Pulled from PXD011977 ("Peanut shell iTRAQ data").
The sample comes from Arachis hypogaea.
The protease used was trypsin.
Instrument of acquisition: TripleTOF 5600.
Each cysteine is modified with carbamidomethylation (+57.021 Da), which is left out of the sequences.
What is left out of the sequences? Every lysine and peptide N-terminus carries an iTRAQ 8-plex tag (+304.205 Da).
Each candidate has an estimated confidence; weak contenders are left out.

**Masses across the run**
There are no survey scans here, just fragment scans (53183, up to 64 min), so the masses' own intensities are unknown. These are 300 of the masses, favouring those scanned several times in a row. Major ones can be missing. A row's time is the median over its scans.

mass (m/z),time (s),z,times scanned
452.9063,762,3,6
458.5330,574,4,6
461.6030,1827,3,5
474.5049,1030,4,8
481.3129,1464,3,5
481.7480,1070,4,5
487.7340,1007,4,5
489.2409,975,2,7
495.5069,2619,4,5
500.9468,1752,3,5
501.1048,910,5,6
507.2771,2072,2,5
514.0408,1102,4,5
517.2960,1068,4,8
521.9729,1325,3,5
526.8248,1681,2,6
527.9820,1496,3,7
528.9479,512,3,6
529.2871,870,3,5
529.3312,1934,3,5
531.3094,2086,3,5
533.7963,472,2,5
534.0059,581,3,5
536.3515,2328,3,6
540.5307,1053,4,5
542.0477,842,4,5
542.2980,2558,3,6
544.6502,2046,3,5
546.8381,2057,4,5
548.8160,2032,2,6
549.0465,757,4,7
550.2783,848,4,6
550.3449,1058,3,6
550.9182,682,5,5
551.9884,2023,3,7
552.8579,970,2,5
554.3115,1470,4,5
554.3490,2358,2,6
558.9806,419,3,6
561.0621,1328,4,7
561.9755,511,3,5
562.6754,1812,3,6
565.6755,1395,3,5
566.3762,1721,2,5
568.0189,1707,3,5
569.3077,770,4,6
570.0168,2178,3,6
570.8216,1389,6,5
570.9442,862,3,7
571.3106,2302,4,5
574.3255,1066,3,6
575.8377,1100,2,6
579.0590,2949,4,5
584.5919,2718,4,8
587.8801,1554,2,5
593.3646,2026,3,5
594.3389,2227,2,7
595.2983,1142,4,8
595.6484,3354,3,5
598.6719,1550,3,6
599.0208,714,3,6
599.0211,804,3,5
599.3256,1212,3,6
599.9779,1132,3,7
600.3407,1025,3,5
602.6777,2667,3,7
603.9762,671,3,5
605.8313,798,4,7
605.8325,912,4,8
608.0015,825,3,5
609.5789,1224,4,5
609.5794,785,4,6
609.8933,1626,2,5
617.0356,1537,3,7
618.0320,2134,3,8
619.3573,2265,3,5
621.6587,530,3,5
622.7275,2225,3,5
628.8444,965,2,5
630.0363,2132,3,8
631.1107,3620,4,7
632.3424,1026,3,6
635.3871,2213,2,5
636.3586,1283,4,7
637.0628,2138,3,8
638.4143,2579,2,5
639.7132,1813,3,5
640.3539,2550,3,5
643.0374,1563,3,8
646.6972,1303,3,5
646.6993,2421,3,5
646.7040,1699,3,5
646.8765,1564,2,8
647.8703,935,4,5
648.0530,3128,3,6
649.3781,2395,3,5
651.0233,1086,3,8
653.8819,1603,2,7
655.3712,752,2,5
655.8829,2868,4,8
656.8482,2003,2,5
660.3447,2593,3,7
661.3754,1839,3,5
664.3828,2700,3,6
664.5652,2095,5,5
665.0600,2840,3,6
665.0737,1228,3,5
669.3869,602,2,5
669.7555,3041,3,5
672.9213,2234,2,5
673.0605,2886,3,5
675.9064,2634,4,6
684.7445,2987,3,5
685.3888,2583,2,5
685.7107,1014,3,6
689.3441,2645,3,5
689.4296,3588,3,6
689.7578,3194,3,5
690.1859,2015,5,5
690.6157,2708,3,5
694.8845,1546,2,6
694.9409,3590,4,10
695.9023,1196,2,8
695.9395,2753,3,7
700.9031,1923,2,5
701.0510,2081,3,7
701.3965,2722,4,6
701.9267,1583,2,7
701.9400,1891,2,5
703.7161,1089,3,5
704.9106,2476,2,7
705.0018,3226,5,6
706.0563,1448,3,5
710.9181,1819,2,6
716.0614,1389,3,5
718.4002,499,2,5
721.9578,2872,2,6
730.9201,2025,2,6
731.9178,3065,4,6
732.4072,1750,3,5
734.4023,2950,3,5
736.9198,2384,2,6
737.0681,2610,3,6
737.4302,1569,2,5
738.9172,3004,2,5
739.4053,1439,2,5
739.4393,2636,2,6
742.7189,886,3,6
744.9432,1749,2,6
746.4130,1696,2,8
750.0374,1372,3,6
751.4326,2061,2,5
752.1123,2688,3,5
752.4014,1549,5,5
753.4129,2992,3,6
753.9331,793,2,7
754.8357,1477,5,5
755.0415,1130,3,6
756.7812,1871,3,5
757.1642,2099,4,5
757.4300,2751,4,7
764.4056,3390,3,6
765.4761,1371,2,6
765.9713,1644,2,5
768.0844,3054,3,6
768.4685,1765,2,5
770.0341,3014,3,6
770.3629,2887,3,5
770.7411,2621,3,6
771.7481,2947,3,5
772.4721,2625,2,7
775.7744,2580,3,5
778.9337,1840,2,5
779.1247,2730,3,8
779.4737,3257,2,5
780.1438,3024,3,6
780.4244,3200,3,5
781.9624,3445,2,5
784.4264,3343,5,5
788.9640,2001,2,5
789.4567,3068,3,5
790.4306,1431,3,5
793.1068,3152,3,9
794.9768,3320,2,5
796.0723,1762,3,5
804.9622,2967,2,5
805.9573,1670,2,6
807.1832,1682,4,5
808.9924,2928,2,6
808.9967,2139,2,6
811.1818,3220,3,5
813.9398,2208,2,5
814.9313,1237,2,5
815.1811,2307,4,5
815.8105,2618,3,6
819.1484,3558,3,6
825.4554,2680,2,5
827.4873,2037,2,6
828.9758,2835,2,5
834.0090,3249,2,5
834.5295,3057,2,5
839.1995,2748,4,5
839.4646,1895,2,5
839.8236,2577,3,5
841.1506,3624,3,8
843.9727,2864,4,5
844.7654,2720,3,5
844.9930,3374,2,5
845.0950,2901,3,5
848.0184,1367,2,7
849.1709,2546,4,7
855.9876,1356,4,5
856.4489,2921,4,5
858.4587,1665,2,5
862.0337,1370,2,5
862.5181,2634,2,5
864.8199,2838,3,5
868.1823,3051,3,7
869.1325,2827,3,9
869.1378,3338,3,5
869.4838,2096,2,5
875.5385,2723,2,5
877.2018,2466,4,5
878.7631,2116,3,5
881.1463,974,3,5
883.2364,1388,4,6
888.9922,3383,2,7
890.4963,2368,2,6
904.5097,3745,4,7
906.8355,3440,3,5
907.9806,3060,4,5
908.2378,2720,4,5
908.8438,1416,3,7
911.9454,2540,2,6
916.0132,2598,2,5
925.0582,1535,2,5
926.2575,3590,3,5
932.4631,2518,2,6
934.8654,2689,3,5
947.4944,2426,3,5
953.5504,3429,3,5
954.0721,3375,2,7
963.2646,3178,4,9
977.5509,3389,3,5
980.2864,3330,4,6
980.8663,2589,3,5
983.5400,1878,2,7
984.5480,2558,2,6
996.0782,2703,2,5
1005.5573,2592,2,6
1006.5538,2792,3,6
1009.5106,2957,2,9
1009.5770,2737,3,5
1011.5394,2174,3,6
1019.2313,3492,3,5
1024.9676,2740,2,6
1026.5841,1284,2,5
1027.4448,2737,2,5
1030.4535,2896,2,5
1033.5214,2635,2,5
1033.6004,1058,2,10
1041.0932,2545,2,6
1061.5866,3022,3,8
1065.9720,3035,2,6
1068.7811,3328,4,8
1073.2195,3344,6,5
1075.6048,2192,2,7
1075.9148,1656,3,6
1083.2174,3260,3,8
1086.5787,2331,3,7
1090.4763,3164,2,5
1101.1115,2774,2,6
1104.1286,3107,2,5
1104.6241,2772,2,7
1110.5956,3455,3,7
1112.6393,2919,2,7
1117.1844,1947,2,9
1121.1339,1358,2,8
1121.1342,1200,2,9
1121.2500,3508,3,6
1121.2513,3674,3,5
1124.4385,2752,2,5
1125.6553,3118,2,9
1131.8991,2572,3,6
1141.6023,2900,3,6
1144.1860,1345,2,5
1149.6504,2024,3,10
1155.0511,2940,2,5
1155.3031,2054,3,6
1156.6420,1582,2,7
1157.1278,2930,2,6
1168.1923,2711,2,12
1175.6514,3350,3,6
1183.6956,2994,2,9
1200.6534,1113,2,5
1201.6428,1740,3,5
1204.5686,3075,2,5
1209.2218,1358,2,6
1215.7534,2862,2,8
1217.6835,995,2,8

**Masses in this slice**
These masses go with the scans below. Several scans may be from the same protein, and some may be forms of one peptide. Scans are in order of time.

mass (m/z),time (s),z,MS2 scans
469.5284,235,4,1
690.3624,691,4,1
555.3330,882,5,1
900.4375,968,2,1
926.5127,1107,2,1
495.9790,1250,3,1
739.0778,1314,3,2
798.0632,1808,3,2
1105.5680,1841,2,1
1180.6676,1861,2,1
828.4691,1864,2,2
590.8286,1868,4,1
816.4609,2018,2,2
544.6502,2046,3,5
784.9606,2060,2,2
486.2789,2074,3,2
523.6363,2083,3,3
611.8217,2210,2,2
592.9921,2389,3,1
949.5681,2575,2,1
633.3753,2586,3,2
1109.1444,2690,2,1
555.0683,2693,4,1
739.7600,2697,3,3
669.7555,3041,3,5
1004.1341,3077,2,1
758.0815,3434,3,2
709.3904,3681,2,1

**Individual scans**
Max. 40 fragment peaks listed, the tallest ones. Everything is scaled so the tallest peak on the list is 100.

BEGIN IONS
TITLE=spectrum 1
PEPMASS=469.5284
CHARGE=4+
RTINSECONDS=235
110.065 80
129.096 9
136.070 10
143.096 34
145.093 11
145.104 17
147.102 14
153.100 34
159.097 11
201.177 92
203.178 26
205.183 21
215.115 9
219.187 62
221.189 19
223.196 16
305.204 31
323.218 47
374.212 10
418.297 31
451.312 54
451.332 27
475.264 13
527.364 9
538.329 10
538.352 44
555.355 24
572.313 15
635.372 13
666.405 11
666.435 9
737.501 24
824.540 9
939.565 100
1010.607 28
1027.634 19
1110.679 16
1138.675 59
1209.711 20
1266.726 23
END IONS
Potential peptides: {"KSDAQAGASK": "99%"}
From: C2H2-type domain-containing protein (Ahy_B08g093969, A0A444Y7G0)
Peak identities: 451.312 is y1 +K, 538.352 is y2 +S, 666.405 is y4 +GA, 737.501 is b1 +K, 824.540 is b2 +S, 939.565 is b3 +D, 1010.607 is b4 +A, 1138.675 is b5 +Q, 1209.711 is b6 +A, 1266.726 is b7 +G

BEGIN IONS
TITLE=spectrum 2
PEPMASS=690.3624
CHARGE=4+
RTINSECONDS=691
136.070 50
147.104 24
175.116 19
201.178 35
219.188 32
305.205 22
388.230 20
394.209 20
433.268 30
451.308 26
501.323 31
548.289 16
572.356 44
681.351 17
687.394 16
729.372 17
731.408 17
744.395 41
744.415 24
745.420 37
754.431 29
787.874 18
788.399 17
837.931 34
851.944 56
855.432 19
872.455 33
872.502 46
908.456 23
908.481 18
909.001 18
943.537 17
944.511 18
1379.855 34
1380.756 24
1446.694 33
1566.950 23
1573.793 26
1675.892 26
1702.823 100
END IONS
Potential peptides: {"QEESEGRPTQAGQLAQGDAIGVGR": "90%"}
From: Uncharacterized protein (Ahy_A06g028190, A0A445CQH5)
Peak identities: 175.116 is y1 +R, 388.230 is y4 +GVG, 501.323 is y5 +I, 572.356 is y6 +A, 744.395 is y8 +GD, 872.455 is y9 +Q, 433.268 is b1 +Q, 1446.694 is b10, 787.874 is b12(2+) +AG, 1702.823 is b13 +Q, 908.456 is b14(2+) +L, 855.432 is y9-NH3

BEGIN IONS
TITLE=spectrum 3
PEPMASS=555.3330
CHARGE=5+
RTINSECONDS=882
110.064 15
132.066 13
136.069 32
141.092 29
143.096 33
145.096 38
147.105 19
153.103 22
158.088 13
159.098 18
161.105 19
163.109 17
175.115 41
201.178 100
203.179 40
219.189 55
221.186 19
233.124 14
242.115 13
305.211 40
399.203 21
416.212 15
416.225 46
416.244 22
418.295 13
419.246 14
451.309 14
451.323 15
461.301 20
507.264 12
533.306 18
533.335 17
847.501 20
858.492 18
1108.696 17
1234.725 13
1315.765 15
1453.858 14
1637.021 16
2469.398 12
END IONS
Potential peptides: {"IDRGEFKPLPYKPGSR": "60%", "none of these": "40%"}
From: Glucose-6-phosphate 1-dehydrogenase (Ahy_A01g003929, A0A445EUJ0), if the peptide is right
Peak identities: 416.225 is y4, 418.295 is b1 +I, 399.203 is y4-NH3, 305.211 is cleaved tag

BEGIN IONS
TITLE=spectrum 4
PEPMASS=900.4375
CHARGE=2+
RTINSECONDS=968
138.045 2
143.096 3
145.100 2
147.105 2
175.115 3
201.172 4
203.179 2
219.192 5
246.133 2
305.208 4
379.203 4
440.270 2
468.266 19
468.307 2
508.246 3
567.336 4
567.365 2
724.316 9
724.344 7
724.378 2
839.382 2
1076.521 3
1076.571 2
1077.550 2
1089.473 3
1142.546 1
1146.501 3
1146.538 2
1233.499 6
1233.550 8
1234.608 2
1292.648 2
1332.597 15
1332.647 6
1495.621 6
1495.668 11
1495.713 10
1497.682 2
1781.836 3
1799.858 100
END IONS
Potential peptides: {"YVSGSYDSEEGFR": "90%"}
From: Glucose-6-phosphate 1-dehydrogenase (Ahy_A01g003929, A0A445EUJ0)
Peak identities: 175.115 is y1 +R, 379.203 is y3 +GF, 508.246 is y4 +E, 724.316 is y6 +SE, 1233.499 is y11, 468.266 is b1 +Y, 567.336 is b2 +V, 1076.521 is b7, 440.270 is a1, 305.208 is cleaved tag

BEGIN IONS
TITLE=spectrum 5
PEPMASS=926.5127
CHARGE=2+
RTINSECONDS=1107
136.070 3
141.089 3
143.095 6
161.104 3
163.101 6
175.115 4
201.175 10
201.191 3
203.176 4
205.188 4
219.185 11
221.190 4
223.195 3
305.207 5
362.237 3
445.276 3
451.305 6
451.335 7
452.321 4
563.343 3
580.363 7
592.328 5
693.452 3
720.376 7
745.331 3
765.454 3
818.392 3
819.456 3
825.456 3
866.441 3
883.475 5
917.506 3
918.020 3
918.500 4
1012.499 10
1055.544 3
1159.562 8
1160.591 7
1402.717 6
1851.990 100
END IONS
Potential peptides: {"GTEQYEFIEK": "99%"}
From: Purple acid phosphatase (Ahy_A03g011025, A0A445DPC3)
Peak identities: 580.363 is y2 +EK, 693.452 is y3 +I, 362.237 is b1 +G, 592.328 is b3 +TE, 720.376 is b4 +Q, 1012.499 is b6 +YE, 1159.562 is b7 +F, 563.343 is y2-NH3, 445.276 is b2-H2O, 917.506 is prec-H2O(2+)

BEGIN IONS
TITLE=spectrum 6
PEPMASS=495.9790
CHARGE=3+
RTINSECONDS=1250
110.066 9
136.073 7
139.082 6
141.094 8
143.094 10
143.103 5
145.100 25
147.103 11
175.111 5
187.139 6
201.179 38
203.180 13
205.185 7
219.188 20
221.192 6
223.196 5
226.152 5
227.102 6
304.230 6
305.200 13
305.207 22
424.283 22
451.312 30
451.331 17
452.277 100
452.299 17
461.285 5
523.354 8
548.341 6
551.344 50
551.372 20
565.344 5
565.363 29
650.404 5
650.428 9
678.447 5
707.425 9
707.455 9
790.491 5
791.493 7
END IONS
Potential peptides: {"FVVGTLNK": "99%"}
From: C2H2-type domain-containing protein (Ahy_B08g093969, A0A444Y7G0)
Peak identities: 451.312 is y1 +K, 565.363 is y2 +N, 678.447 is y3 +L, 452.277 is b1 +F, 551.344 is b2 +V, 650.428 is b3 +V, 548.341 is y2-NH3, 790.491 is b5-H2O, 424.283 is a1, 523.354 is a2

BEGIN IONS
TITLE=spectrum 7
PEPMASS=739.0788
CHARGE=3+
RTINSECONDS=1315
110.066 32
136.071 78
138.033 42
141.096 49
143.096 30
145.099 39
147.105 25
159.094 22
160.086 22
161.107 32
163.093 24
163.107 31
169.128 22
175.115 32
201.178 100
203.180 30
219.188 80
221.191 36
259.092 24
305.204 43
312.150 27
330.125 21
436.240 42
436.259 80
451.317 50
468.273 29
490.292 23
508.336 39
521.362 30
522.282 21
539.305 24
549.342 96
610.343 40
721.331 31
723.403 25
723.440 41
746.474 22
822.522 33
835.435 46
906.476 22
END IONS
Potential peptides: {"MLPVDQQNYVLAHQVR": "90%"}
From: THO complex subunit 5B (Ahy_A07g034219, A0A445CBI3)
Peak identities: 539.305 is y4, 610.343 is y5 +A, 723.440 is y6 +L, 436.259 is b1 +M, 549.342 is b2 +L, 522.282 is y4-NH3

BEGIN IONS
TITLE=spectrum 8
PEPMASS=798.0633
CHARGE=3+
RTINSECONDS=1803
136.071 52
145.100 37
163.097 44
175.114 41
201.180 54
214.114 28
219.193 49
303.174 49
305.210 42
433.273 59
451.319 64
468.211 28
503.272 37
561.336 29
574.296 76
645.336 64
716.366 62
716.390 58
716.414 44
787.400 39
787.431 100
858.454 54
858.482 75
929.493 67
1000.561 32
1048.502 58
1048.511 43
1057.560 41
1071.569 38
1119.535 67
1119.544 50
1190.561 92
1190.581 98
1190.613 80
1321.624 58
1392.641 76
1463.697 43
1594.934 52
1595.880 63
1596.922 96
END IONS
Potential peptides: {"QQQEDDAAMAAAAAAAAAEGAR": "99%"}
From: non-specific serine/threonine protein kinase (Ahy_A05g022547, A0A445D189)
Peak identities: 303.174 is y3 +GAR, 503.272 is y5 +AE, 574.296 is y6 +A, 645.336 is y7 +A, 716.366 is y8 +A, 787.400 is y9 +A, 858.454 is y10 +A, 929.493 is y11 +A, 1071.569 is y13 +AA, 433.273 is b1 +Q, 561.336 is b2 +Q, 1048.502 is b6, 1119.535 is b7 +A, 1190.561 is b8 +A, 1321.624 is b9 +M, 1392.641 is b10 +A, 1463.697 is b11 +A

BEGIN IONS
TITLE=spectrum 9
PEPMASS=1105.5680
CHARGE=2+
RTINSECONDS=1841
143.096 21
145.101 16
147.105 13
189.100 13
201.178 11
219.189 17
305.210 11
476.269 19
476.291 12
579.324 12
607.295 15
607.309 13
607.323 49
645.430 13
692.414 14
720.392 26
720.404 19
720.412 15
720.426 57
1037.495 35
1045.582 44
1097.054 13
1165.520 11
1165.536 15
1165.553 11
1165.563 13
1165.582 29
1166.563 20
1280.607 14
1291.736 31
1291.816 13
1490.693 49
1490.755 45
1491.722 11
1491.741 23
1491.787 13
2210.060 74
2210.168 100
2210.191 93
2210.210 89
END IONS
Potential peptides: {"GGGMIPLDQPQGCLCFR": "70%", "none of these": "30%"}
From: non-specific serine/threonine protein kinase (Ahy_A05g022547, A0A445D189), if the peptide is right
Peak identities: 1165.520 is y9, 1490.693 is y12 +PLD, 476.269 is b3 +GGG, 607.323 is b4 +M, 720.404 is b5 +I, 1045.582 is b8 +PLD, 579.324 is a4, 692.414 is a5

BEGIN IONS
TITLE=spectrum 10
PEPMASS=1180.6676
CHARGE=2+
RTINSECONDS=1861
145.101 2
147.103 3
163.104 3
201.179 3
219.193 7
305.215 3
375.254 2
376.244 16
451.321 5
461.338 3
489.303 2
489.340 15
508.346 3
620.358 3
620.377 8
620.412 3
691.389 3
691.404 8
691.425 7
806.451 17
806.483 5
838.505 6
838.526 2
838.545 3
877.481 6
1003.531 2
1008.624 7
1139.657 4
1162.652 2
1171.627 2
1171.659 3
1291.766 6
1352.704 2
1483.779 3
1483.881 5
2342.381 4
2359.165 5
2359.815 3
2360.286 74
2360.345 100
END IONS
Potential peptides: {"AIMAN[Deamidated]AGSSLMGIGTATGK": "99%"}
From: Uncharacterized protein (Ahy_A06g028190, A0A445CQH5)
Peak identities: 451.321 is y1 +K, 508.346 is y2 +G, 838.505 is y6, 1008.624 is y8 +GI, 1139.657 is y9 +M, 489.340 is b2 +AI, 620.377 is b3 +M, 691.425 is b4 +A, 806.451 is b5 +N[Deamidated], 877.481 is b6 +A, 1352.704 is b11, 1003.531 is b8-H2O, 461.338 is a2, 1171.659 is prec-H2O(2+), 305.215 is cleaved tag

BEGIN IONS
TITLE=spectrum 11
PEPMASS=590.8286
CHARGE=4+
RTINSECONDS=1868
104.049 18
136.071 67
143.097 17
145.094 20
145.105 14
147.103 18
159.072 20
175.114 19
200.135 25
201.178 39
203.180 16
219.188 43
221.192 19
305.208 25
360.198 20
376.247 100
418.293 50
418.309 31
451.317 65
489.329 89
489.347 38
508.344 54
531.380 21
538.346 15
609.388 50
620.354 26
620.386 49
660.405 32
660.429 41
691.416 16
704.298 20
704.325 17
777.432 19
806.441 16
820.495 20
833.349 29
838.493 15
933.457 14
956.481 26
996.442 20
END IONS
Same neutral mass as scan 10, in a different charge state and at about the same time. Shared peaks include that scan's b2, b3, b4, b5, y1, y2 and y6.
Potential peptides: {"AIMAN[Deamidated]AGSSLMGIGTATGK": "95%"}
From: Uncharacterized protein (Ahy_A06g028190, A0A445CQH5)
Peak identities: 451.317 is y1 +K, 508.344 is y2 +G, 609.388 is y3 +T, 838.493 is y6 +GTA, 376.247 is b1 +A, 489.329 is b2 +I, 620.386 is b3 +M, 691.416 is b4 +A, 806.441 is b5 +N[Deamidated], 820.495 is y6-H2O

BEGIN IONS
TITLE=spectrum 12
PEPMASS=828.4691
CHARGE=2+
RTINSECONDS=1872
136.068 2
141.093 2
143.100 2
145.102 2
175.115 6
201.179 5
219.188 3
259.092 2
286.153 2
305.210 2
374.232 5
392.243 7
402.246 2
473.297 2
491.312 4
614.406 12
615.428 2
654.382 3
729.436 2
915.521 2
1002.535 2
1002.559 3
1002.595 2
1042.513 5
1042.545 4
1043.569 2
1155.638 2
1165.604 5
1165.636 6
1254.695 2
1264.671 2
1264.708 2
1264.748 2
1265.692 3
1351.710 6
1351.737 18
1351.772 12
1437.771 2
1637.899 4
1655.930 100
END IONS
Potential peptides: {"SVYSWDIVVQR": "99%"}
From: Eukaryotic translation initiation factor 3 subunit D (Ahy_A10g051089, A0A444WYH7)
Peak identities: 402.246 is y3 +VQR, 614.406 is y5 +IV, 729.436 is y6 +D, 915.521 is y7 +W, 1002.535 is y8 +S, 1165.604 is y9 +Y, 1264.671 is y10 +V, 392.243 is b1 +S, 491.312 is b2 +V, 654.382 is b3 +Y, 1042.513 is b6 +SWD, 286.153 is y2-NH3, 473.297 is b2-H2O

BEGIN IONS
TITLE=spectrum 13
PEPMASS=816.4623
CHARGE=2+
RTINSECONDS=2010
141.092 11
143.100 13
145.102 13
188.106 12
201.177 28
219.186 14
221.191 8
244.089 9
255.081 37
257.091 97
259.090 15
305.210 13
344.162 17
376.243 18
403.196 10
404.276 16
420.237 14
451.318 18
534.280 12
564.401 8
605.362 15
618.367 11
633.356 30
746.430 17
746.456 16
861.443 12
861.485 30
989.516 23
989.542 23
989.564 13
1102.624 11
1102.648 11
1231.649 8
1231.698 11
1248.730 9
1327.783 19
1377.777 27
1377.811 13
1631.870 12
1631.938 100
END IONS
Potential peptides: {"ALEMMLTSK": "55%", "VNDLM[Oxidation]EASK at M+1": "5%", "none of these": "40%"}
From: Uncharacterized protein (Ahy_B01g055664, A0A445AWT5), if the peptide is right
Peak identities (first sequence): 451.318 is y1 +K, 376.243 is b1 +A, 618.367 is b3 +LE, 1631.938 is prec

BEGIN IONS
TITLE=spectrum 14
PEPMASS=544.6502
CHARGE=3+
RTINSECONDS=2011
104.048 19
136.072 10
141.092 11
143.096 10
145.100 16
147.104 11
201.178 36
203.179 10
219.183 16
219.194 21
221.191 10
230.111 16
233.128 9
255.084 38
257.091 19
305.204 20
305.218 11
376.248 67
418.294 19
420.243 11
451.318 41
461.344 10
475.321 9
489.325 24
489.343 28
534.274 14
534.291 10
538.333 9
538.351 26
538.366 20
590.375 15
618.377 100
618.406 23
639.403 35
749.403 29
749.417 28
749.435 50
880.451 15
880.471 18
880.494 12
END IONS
Potential peptides: {"ALEMMLTSK": "99%"}
From: Uncharacterized protein (Ahy_B01g055664, A0A445AWT5)
Peak identities: 451.318 is y1 +K, 538.351 is y2 +S, 639.403 is y3 +T, 376.248 is b1 +A, 489.325 is b2 +L, 618.377 is b3 +E, 749.417 is b4 +M, 880.451 is b5 +M, 461.344 is a2, 590.375 is a3

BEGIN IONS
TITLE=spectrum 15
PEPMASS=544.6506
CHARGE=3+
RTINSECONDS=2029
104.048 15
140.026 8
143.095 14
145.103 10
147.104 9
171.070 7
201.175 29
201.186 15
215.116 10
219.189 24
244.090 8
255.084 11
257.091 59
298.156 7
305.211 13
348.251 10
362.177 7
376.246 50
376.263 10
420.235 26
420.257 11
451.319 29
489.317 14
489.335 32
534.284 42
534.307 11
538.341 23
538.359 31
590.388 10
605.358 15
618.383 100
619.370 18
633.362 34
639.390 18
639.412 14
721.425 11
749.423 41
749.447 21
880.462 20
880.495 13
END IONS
Same precursor as scan 14 and at about the same time. The peaks in common include scan 14's b1, b2, b3, b4, b5, y1, y2 and y3.
Potential peptides: {"ALEMMLTSK": "99%"}
From: Uncharacterized protein (Ahy_B01g055664, A0A445AWT5)
Peak identities: 451.319 is y1 +K, 538.341 is y2 +S, 639.390 is y3 +T, 376.246 is b1 +A, 489.335 is b2 +L, 618.383 is b3 +E, 749.423 is b4 +M, 880.462 is b5 +M, 348.251 is a1, 590.388 is a3, 721.425 is a4, 305.211 is cleaved tag

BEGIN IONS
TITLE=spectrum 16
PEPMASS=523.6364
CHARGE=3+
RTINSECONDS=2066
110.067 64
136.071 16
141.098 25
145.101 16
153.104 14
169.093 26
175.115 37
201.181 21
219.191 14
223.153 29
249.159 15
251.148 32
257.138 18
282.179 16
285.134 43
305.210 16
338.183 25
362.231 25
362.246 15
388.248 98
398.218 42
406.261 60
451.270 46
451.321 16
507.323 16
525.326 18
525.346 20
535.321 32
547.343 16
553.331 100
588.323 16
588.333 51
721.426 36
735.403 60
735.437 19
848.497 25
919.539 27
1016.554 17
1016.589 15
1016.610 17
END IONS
Potential peptides: {"TFPALFHLYR": "99%"}
From: Glucose-6-phosphate 1-dehydrogenase (Ahy_A01g003929, A0A445EUJ0)
Peak identities: 338.183 is y2 +YR, 451.270 is y3 +L, 588.323 is y4 +H, 735.403 is y5 +F, 1016.554 is y8 +PAL, 406.261 is b1 +T, 553.331 is b2 +F, 721.426 is b4 +PA, 535.321 is b2-H2O, 525.326 is a2, 398.218 is internal LFH

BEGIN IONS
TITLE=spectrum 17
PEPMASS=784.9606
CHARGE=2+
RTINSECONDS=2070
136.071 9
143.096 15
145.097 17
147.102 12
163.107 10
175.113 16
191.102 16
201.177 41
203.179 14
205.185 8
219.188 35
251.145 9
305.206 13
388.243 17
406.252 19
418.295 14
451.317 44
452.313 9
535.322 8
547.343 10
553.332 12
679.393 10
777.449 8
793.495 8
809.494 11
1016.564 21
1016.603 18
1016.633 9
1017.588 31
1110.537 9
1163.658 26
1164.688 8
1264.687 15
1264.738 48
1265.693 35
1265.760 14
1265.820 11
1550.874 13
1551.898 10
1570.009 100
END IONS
The same neutral mass as scan 16, in a different charge state and at about the same time. Shared peaks include scan 16's b1, b2 and y8.
Potential peptides: {"TFPALFHLYR": "60%", "none of these": "40%"}
From: Glucose-6-phosphate 1-dehydrogenase (Ahy_A01g003929, A0A445EUJ0), if the peptide is right
Peak identities: 1016.564 is y8, 1163.658 is y9 +F, 406.252 is b1 +T, 553.332 is b2 +F, 535.322 is b2-H2O

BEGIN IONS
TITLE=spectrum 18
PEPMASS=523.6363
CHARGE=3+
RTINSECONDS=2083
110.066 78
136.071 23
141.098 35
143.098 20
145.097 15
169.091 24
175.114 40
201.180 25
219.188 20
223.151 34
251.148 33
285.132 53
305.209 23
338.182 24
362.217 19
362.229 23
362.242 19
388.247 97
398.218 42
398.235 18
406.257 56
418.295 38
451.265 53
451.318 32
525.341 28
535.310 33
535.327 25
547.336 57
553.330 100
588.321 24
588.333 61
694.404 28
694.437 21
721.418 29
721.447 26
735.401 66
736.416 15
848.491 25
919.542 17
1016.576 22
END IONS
Same precursor as scan 16 and at about the same time. The peaks in common include scan 16's b1, b2, b4, y2, y3, y4, y5 and y8.
Potential peptides: {"TFPALFHLYR": "99%"}
From: Glucose-6-phosphate 1-dehydrogenase (Ahy_A01g003929, A0A445EUJ0)
Peak identities: 338.182 is y2 +YR, 451.265 is y3 +L, 588.321 is y4 +H, 735.401 is y5 +F, 848.491 is y6 +L, 1016.576 is y8 +PA, 406.257 is b1 +T, 553.330 is b2 +F, 721.418 is b4 +PA, 535.310 is b2-H2O, 525.341 is a2, 398.218 is internal LFH

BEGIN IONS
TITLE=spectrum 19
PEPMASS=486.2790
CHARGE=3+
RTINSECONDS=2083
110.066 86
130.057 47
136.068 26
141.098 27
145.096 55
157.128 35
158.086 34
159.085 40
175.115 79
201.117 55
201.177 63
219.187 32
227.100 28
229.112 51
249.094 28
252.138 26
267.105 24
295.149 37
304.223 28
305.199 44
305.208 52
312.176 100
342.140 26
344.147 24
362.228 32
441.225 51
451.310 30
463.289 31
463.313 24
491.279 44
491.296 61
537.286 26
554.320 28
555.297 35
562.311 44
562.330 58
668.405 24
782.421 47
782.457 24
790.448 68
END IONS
Potential peptides: {"WALDILEHR": "99%"}
From: Uncharacterized protein (Ahy_B01g055664, A0A445AWT5)
Peak identities: 312.176 is y2 +HR, 441.225 is y3 +E, 782.421 is y6 +DIL, 491.296 is b1 +W, 562.330 is b2 +A, 790.448 is b4 +LD, 295.149 is y2-NH3, 537.286 is y4-NH3

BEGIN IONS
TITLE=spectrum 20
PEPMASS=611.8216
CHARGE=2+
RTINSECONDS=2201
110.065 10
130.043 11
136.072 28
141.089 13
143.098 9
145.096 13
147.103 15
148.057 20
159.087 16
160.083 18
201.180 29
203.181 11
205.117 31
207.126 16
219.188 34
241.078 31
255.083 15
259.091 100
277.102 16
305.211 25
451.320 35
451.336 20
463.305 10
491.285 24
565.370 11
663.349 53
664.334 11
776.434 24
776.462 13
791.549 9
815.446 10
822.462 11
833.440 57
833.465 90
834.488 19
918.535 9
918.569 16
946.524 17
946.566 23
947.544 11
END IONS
Potential peptides: {"WGDLGIEE": "99%"}
From: Glucose-6-phosphate 1-dehydrogenase (Ahy_A09g046388, A0A445BPS8)
Peak identities: 148.057 is y1 +E, 277.102 is y2 +E, 491.285 is b1 +W, 663.349 is b3 +GD, 776.434 is b4 +L, 833.440 is b5 +G, 946.524 is b6 +I, 259.091 is y2-H2O, 815.446 is b5-H2O, 463.305 is a1, 918.535 is a6, 305.211 is cleaved tag

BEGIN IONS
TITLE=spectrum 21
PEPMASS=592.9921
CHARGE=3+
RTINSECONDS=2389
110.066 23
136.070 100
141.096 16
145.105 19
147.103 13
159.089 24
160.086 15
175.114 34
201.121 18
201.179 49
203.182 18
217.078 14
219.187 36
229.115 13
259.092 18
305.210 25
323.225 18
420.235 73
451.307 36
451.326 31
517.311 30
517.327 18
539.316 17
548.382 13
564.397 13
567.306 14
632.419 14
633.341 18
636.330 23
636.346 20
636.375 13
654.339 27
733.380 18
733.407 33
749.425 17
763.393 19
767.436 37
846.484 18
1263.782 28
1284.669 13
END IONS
Potential peptides: {"DFSLYLTDLQTR at M+1": "99%"}
From: WD repeat-containing protein (Ahy_A06g027464, A0A445CNR9)
Peak identities: 517.311 is y4, 733.380 is y6 +TD, 846.484 is y7 +L, 420.235 is b1 +D, 567.306 is b2 +F, 654.339 is b3 +S, 767.436 is b4 +L, 636.330 is b3-H2O, 749.425 is b4-H2O, 539.316 is a2, 305.210 is cleaved tag

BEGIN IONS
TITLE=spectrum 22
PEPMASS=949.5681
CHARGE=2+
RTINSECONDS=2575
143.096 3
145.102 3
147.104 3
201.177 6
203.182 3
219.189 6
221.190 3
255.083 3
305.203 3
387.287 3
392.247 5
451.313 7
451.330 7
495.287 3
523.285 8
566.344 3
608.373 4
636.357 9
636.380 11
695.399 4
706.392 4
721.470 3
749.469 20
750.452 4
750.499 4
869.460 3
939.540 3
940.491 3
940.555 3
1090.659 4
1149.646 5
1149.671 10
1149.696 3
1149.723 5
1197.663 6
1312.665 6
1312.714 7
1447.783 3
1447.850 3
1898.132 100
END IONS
Potential peptides: {"SMLLPLMIEDK": "99%"}
From: a variant or close relative of Uncharacterized protein (Ahy_B01g055664, A0A445AWT5)
Peak identities: 451.313 is y1 +K, 566.344 is y2 +D, 695.399 is y3 +E, 1149.646 is y7, 392.247 is b1 +S, 523.285 is b2 +M, 636.380 is b3 +L, 1447.783 is b10, 495.287 is a2, 608.373 is a3, 940.555 is prec-H2O(2+)

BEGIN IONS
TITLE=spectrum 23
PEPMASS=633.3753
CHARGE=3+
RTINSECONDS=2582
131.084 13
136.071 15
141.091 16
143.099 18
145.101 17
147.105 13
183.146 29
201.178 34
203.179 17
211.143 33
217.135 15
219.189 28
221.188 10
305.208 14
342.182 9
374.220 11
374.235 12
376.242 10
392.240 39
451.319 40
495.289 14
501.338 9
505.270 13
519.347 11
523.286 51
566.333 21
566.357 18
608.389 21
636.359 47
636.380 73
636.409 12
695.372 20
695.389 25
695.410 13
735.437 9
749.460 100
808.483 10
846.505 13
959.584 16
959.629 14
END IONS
Same neutral mass as scan 22, at another charge and at about the same time. Shared peaks include that scan's b1, b2, y1 and y3.
Potential peptides: {"SMLLPLMIEDK": "99%"}
From: a variant or close relative of Uncharacterized protein (Ahy_B01g055664, A0A445AWT5)
Peak identities: 451.319 is y1 +K, 695.389 is y3 +ED, 808.483 is y4 +I, 392.240 is b1 +S, 523.286 is b2 +M, 636.359 is b3 +L, 749.460 is b4 +L, 846.505 is b5 +P, 959.584 is b6 +L, 566.333 is y7-H2O(2+), 505.270 is b2-H2O, 495.289 is a2, 211.143 is internal LP, 342.182 is internal PLM

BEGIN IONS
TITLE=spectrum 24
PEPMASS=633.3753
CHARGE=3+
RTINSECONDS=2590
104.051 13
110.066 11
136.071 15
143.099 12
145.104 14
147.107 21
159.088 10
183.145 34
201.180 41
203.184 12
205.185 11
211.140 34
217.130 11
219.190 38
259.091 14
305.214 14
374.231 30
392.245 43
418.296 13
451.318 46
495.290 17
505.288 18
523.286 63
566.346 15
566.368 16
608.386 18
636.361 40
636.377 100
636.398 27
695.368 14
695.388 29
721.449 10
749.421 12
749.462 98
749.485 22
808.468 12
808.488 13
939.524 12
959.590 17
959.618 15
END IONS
Same precursor as scan 23 and at about the same time. Recurring here: scan 23's b1, b2, b4, b6, y1, y3 and y4.
Potential peptides: {"SMLLPLMIEDK": "99%"}
From: a variant or close relative of Uncharacterized protein (Ahy_B01g055664, A0A445AWT5)
Peak identities: 451.318 is y1 +K, 566.346 is y2 +D, 695.388 is y3 +E, 808.468 is y4 +I, 939.524 is y5 +M, 392.245 is b1 +S, 523.286 is b2 +M, 636.377 is b3 +L, 749.462 is b4 +L, 959.590 is b6 +PL, 495.290 is a2, 608.386 is a3, 104.051 is Imm-M, 305.214 is cleaved tag

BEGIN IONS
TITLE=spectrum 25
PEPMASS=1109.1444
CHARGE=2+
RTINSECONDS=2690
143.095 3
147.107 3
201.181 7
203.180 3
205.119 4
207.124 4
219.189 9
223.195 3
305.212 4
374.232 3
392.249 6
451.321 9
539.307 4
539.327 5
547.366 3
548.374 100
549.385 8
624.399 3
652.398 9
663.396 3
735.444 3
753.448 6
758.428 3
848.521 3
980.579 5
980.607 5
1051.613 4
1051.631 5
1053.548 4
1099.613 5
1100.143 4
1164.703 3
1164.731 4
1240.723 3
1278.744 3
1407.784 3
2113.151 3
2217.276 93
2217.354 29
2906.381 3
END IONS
Potential peptides: {"SFLTLNALNEFDPK": "99%"}
From: Eukaryotic translation initiation factor 3 subunit D (Ahy_A10g051089, A0A444WYH7)
Peak identities: 451.321 is y1 +K, 548.374 is y2 +P, 663.396 is y3 +D, 1053.548 is y6 +NEF, 392.249 is b1 +S, 539.307 is b2 +F, 652.398 is b3 +L, 753.448 is b4 +T, 980.579 is b6 +LN, 1051.613 is b7 +A, 1164.703 is b8 +L, 1278.744 is b9 +N, 1407.784 is b10 +E, 735.444 is b4-H2O, 848.521 is b5-H2O, 624.399 is a3, 305.212 is cleaved tag

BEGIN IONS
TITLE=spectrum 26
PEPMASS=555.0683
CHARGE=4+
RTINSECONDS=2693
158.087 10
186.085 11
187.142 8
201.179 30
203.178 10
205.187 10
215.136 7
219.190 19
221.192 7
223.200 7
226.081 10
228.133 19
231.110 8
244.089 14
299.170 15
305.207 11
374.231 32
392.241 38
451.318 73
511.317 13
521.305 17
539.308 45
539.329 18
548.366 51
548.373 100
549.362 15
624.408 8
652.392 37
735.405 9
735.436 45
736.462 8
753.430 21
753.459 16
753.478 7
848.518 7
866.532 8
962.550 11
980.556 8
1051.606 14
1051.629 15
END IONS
Same neutral mass as scan 25, at another charge and at about the same time. Shared peaks include scan 25's b1, b2, b3, b4, b7, y1 and y2.
Potential peptides: {"SFLTLNALNEFDPK": "99%"}
From: Eukaryotic translation initiation factor 3 subunit D (Ahy_A10g051089, A0A444WYH7)
Peak identities: 451.318 is y1 +K, 548.373 is y2 +P, 392.241 is b1 +S, 539.308 is b2 +F, 652.392 is b3 +L, 753.459 is b4 +T, 866.532 is b5 +L, 980.556 is b6 +N, 1051.606 is b7 +A, 521.305 is b2-H2O, 735.436 is b4-H2O, 848.518 is b5-H2O, 962.550 is b6-H2O, 511.317 is a2, 624.408 is a3, 186.085 is internal NA, 228.133 is internal LN, 299.170 is internal LNA

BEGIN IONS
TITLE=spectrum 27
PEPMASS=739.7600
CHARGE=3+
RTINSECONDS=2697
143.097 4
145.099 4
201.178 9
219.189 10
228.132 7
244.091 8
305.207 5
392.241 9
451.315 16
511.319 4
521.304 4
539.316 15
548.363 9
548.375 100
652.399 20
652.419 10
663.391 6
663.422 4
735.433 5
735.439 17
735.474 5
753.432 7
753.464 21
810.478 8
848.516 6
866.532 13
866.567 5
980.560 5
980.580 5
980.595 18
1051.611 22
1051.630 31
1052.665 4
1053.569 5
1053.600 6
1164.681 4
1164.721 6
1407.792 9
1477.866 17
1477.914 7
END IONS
The same neutral mass as scan 26, in a different charge state and at about the same time. The peaks in common include scan 26's b1, b2, b3, b5, b7, y1 and y2.
Potential peptides: {"SFLTLNALNEFDPK": "99%"}
From: Eukaryotic translation initiation factor 3 subunit D (Ahy_A10g051089, A0A444WYH7)
Peak identities: 451.315 is y1 +K, 548.375 is y2 +P, 663.391 is y3 +D, 810.478 is y4 +F, 1053.569 is y6 +NE, 392.241 is b1 +S, 539.316 is b2 +F, 652.399 is b3 +L, 753.432 is b4 +T, 866.532 is b5 +L, 980.580 is b6 +N, 1051.611 is b7 +A, 1164.681 is b8 +L, 1407.792 is b10 +NE, 521.304 is b2-H2O, 735.433 is b4-H2O, 848.516 is b5-H2O, 511.319 is a2, 244.091 is internal NE

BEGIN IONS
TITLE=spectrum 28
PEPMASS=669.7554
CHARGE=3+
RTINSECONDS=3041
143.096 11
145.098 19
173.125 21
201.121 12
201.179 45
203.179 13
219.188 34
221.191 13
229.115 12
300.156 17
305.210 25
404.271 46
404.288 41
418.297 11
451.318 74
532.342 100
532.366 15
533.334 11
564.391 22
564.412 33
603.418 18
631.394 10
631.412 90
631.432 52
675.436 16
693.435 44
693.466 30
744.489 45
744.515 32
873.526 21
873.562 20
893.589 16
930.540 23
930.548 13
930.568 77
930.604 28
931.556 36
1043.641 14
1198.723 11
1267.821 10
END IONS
Potential peptides: {"VQVLEGLATVELK": "99%"}
From: Uncharacterized protein (Ahy_B05g075981, A0A444Z2E0)
Peak identities: 451.318 is y1 +K, 564.412 is y2 +L, 693.435 is y3 +E, 404.288 is b1 +V, 532.342 is b2 +Q, 631.412 is b3 +V, 744.489 is b4 +L, 873.526 is b5 +E, 930.548 is b6 +G, 1043.641 is b7 +L, 675.436 is y3-H2O, 603.418 is a3, 300.156 is internal LEG

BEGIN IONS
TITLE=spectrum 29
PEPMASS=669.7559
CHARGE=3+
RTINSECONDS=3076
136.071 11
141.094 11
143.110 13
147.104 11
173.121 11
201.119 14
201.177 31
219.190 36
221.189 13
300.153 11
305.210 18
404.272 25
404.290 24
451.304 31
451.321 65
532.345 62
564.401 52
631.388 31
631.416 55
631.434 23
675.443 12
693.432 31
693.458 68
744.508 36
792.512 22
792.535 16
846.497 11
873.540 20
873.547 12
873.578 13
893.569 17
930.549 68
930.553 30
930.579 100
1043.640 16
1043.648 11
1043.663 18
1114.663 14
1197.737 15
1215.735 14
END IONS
The same precursor as scan 28. Recurring here: that scan's b1, b2, b3, b5, b6, b7, y1 and y2.
Potential peptides: {"VQVLEGLATVELK": "99%"}
From: Uncharacterized protein (Ahy_B05g075981, A0A444Z2E0)
Peak identities: 451.321 is y1 +K, 564.401 is y2 +L, 693.458 is y3 +E, 792.512 is y4 +V, 893.569 is y5 +T, 404.290 is b1 +V, 532.345 is b2 +Q, 631.416 is b3 +V, 744.508 is b4 +L, 873.540 is b5 +E, 930.553 is b6 +G, 1043.640 is b7 +L, 1114.663 is b8 +A, 1215.735 is b9 +T, 675.443 is y3-H2O, 1197.737 is b9-H2O

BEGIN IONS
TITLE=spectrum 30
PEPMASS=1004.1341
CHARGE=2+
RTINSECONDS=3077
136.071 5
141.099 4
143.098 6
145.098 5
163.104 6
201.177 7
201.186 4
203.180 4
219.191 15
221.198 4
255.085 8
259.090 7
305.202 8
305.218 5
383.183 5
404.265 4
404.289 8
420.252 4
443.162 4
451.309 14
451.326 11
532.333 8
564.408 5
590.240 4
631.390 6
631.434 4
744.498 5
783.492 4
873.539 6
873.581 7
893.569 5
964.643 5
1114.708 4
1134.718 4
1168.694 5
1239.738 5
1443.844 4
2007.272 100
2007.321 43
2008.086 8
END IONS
The same neutral mass as scan 29, in a different charge state and at about the same time. The peaks in common include scan 29's b1, b2, b4, b5, y1, y2 and y5.
Potential peptides: {"VQVLEGLATVELK": "99%"}
From: Uncharacterized protein (Ahy_B05g075981, A0A444Z2E0)
Peak identities: 451.326 is y1 +K, 564.408 is y2 +L, 893.569 is y5 +TVE, 1134.718 is y8 +GLA, 404.289 is b1 +V, 532.333 is b2 +Q, 744.498 is b4 +VL, 873.539 is b5 +E, 1114.708 is b8 +GLA, 1443.844 is b11 +TVE, 305.218 is cleaved tag

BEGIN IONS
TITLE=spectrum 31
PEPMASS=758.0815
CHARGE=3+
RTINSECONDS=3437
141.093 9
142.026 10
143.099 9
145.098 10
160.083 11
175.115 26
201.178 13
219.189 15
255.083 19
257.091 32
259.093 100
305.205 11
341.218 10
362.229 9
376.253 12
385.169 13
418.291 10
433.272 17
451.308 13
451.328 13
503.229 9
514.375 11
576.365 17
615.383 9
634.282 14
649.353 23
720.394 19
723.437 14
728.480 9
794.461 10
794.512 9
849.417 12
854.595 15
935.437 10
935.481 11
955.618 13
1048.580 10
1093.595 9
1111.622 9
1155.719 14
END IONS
Potential peptides: {"ATVFATDTILSTLMCAPR": "90%"}
From: Eukaryotic translation initiation factor 3 subunit D (Ahy_A10g051089, A0A444WYH7)
Peak identities: 634.282 is y5, 935.437 is y8 +STL, 376.253 is b1 +A, 576.365 is b3 +TV, 723.437 is b4 +F, 794.461 is b5 +A, 1093.595 is b8-H2O

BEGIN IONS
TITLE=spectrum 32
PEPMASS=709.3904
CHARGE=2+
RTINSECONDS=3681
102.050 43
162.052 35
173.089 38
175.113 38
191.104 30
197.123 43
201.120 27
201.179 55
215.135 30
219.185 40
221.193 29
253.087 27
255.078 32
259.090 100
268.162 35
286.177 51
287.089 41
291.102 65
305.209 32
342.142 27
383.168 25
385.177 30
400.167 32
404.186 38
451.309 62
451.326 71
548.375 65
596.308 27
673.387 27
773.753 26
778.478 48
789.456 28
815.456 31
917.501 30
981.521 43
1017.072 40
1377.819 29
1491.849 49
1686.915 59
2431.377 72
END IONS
Potential peptides: unassigned

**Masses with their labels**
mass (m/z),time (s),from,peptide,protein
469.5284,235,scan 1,KSDAQAGASK,C2H2-type domain-containing protein (A0A444Y7G0)
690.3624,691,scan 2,QEESEGRPTQAGQLAQGDAIGVGR,Uncharacterized protein (A0A445CQH5)
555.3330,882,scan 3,IDRGEFKPLPYKPGSR (uncertain),"Glucose-6-phosphate 1-dehydrogenase (A0A445EUJ0), if the peptide is right"
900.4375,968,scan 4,YVSGSYDSEEGFR,Glucose-6-phosphate 1-dehydrogenase (A0A445EUJ0)
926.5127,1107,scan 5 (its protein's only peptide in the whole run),GTEQYEFIEK,Purple acid phosphatase (A0A445DPC3) (rests on one peptide)
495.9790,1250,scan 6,FVVGTLNK,C2H2-type domain-containing protein (A0A444Y7G0)
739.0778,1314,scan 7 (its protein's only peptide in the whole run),MLPVDQQNYVLAHQVR,THO complex subunit 5B (A0A445CBI3) (rests on one peptide)
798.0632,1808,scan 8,QQQEDDAAMAAAAAAAAAEGAR,non-specific serine/threonine protein kinase (A0A445D189)
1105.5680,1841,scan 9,GGGMIPLDQPQGCLCFR (uncertain),"non-specific serine/threonine protein kinase (A0A445D189), if the peptide is right"
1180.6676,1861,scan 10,AIMAN[Deamidated]AGSSLMGIGTATGK,Uncharacterized protein (A0A445CQH5)
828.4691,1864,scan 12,SVYSWDIVVQR,Eukaryotic translation initiation factor 3 subunit D (A0A444WYH7)
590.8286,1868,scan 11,AIMAN[Deamidated]AGSSLMGIGTATGK,Uncharacterized protein (A0A445CQH5)
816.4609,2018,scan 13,ALEMMLTSK (uncertain),"Uncharacterized protein (A0A445AWT5), if the peptide is right"
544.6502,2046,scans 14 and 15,ALEMMLTSK,Uncharacterized protein (A0A445AWT5)
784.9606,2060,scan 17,TFPALFHLYR (uncertain),"Glucose-6-phosphate 1-dehydrogenase (A0A445EUJ0), if the peptide is right"
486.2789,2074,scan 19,WALDILEHR,Uncharacterized protein (A0A445AWT5)
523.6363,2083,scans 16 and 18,TFPALFHLYR,Glucose-6-phosphate 1-dehydrogenase (A0A445EUJ0)
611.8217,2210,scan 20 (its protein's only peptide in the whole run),WGDLGIEE,Glucose-6-phosphate 1-dehydrogenase (A0A445BPS8) (rests on one peptide)
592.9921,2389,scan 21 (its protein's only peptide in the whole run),DFSLYLTDLQTR at M+1,WD repeat-containing protein (A0A445CNR9) (rests on one peptide)
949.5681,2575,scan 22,SMLLPLMIEDK,a variant or close relative of Uncharacterized protein (A0A445AWT5)
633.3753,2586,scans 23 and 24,SMLLPLMIEDK,a variant or close relative of Uncharacterized protein (A0A445AWT5)
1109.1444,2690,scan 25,SFLTLNALNEFDPK,Eukaryotic translation initiation factor 3 subunit D (A0A444WYH7)
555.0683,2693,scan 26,SFLTLNALNEFDPK,Eukaryotic translation initiation factor 3 subunit D (A0A444WYH7)
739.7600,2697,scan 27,SFLTLNALNEFDPK,Eukaryotic translation initiation factor 3 subunit D (A0A444WYH7)
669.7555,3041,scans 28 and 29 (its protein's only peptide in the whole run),VQVLEGLATVELK,Uncharacterized protein (A0A444Z2E0) (rests on one peptide)
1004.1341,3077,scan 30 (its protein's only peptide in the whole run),VQVLEGLATVELK,Uncharacterized protein (A0A444Z2E0) (rests on one peptide)
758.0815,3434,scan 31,ATVFATDTILSTLMCAPR,Eukaryotic translation initiation factor 3 subunit D (A0A444WYH7)
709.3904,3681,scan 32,unassigned,-

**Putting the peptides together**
- Scans 1 and 6: 2 peptides of C2H2-type domain-containing protein (Ahy_B08g093969, A0A444Y7G0). These scans cover residues 55-62 and 119-128 of its 285 residues.
- Scans 2, 10 and 11: 2 peptides of Uncharacterized protein (Ahy_A06g028190, A0A445CQH5). These scans cover residues 324-342 and 426-449 of its 477 residues.
- Scans 4, 16 and 18: 2 peptides of Glucose-6-phosphate 1-dehydrogenase (Ahy_A01g003929, A0A445EUJ0). These scans cover residues 49-58 and 113-125 of its 961 residues. Scans 3 and 17 may belong here too.
- Scans 12, 25, 26, 27 and 31: 3 peptides of Eukaryotic translation initiation factor 3 subunit D (Ahy_A10g051089, A0A444WYH7). These scans cover residues 245-273 and 387-400 of its 567 residues.
- Scans 14, 15, 19, 22, 23 and 24: 3 peptides of Uncharacterized protein (Ahy_B01g055664, A0A445AWT5) or of its close relatives. Scan 13 may belong here too.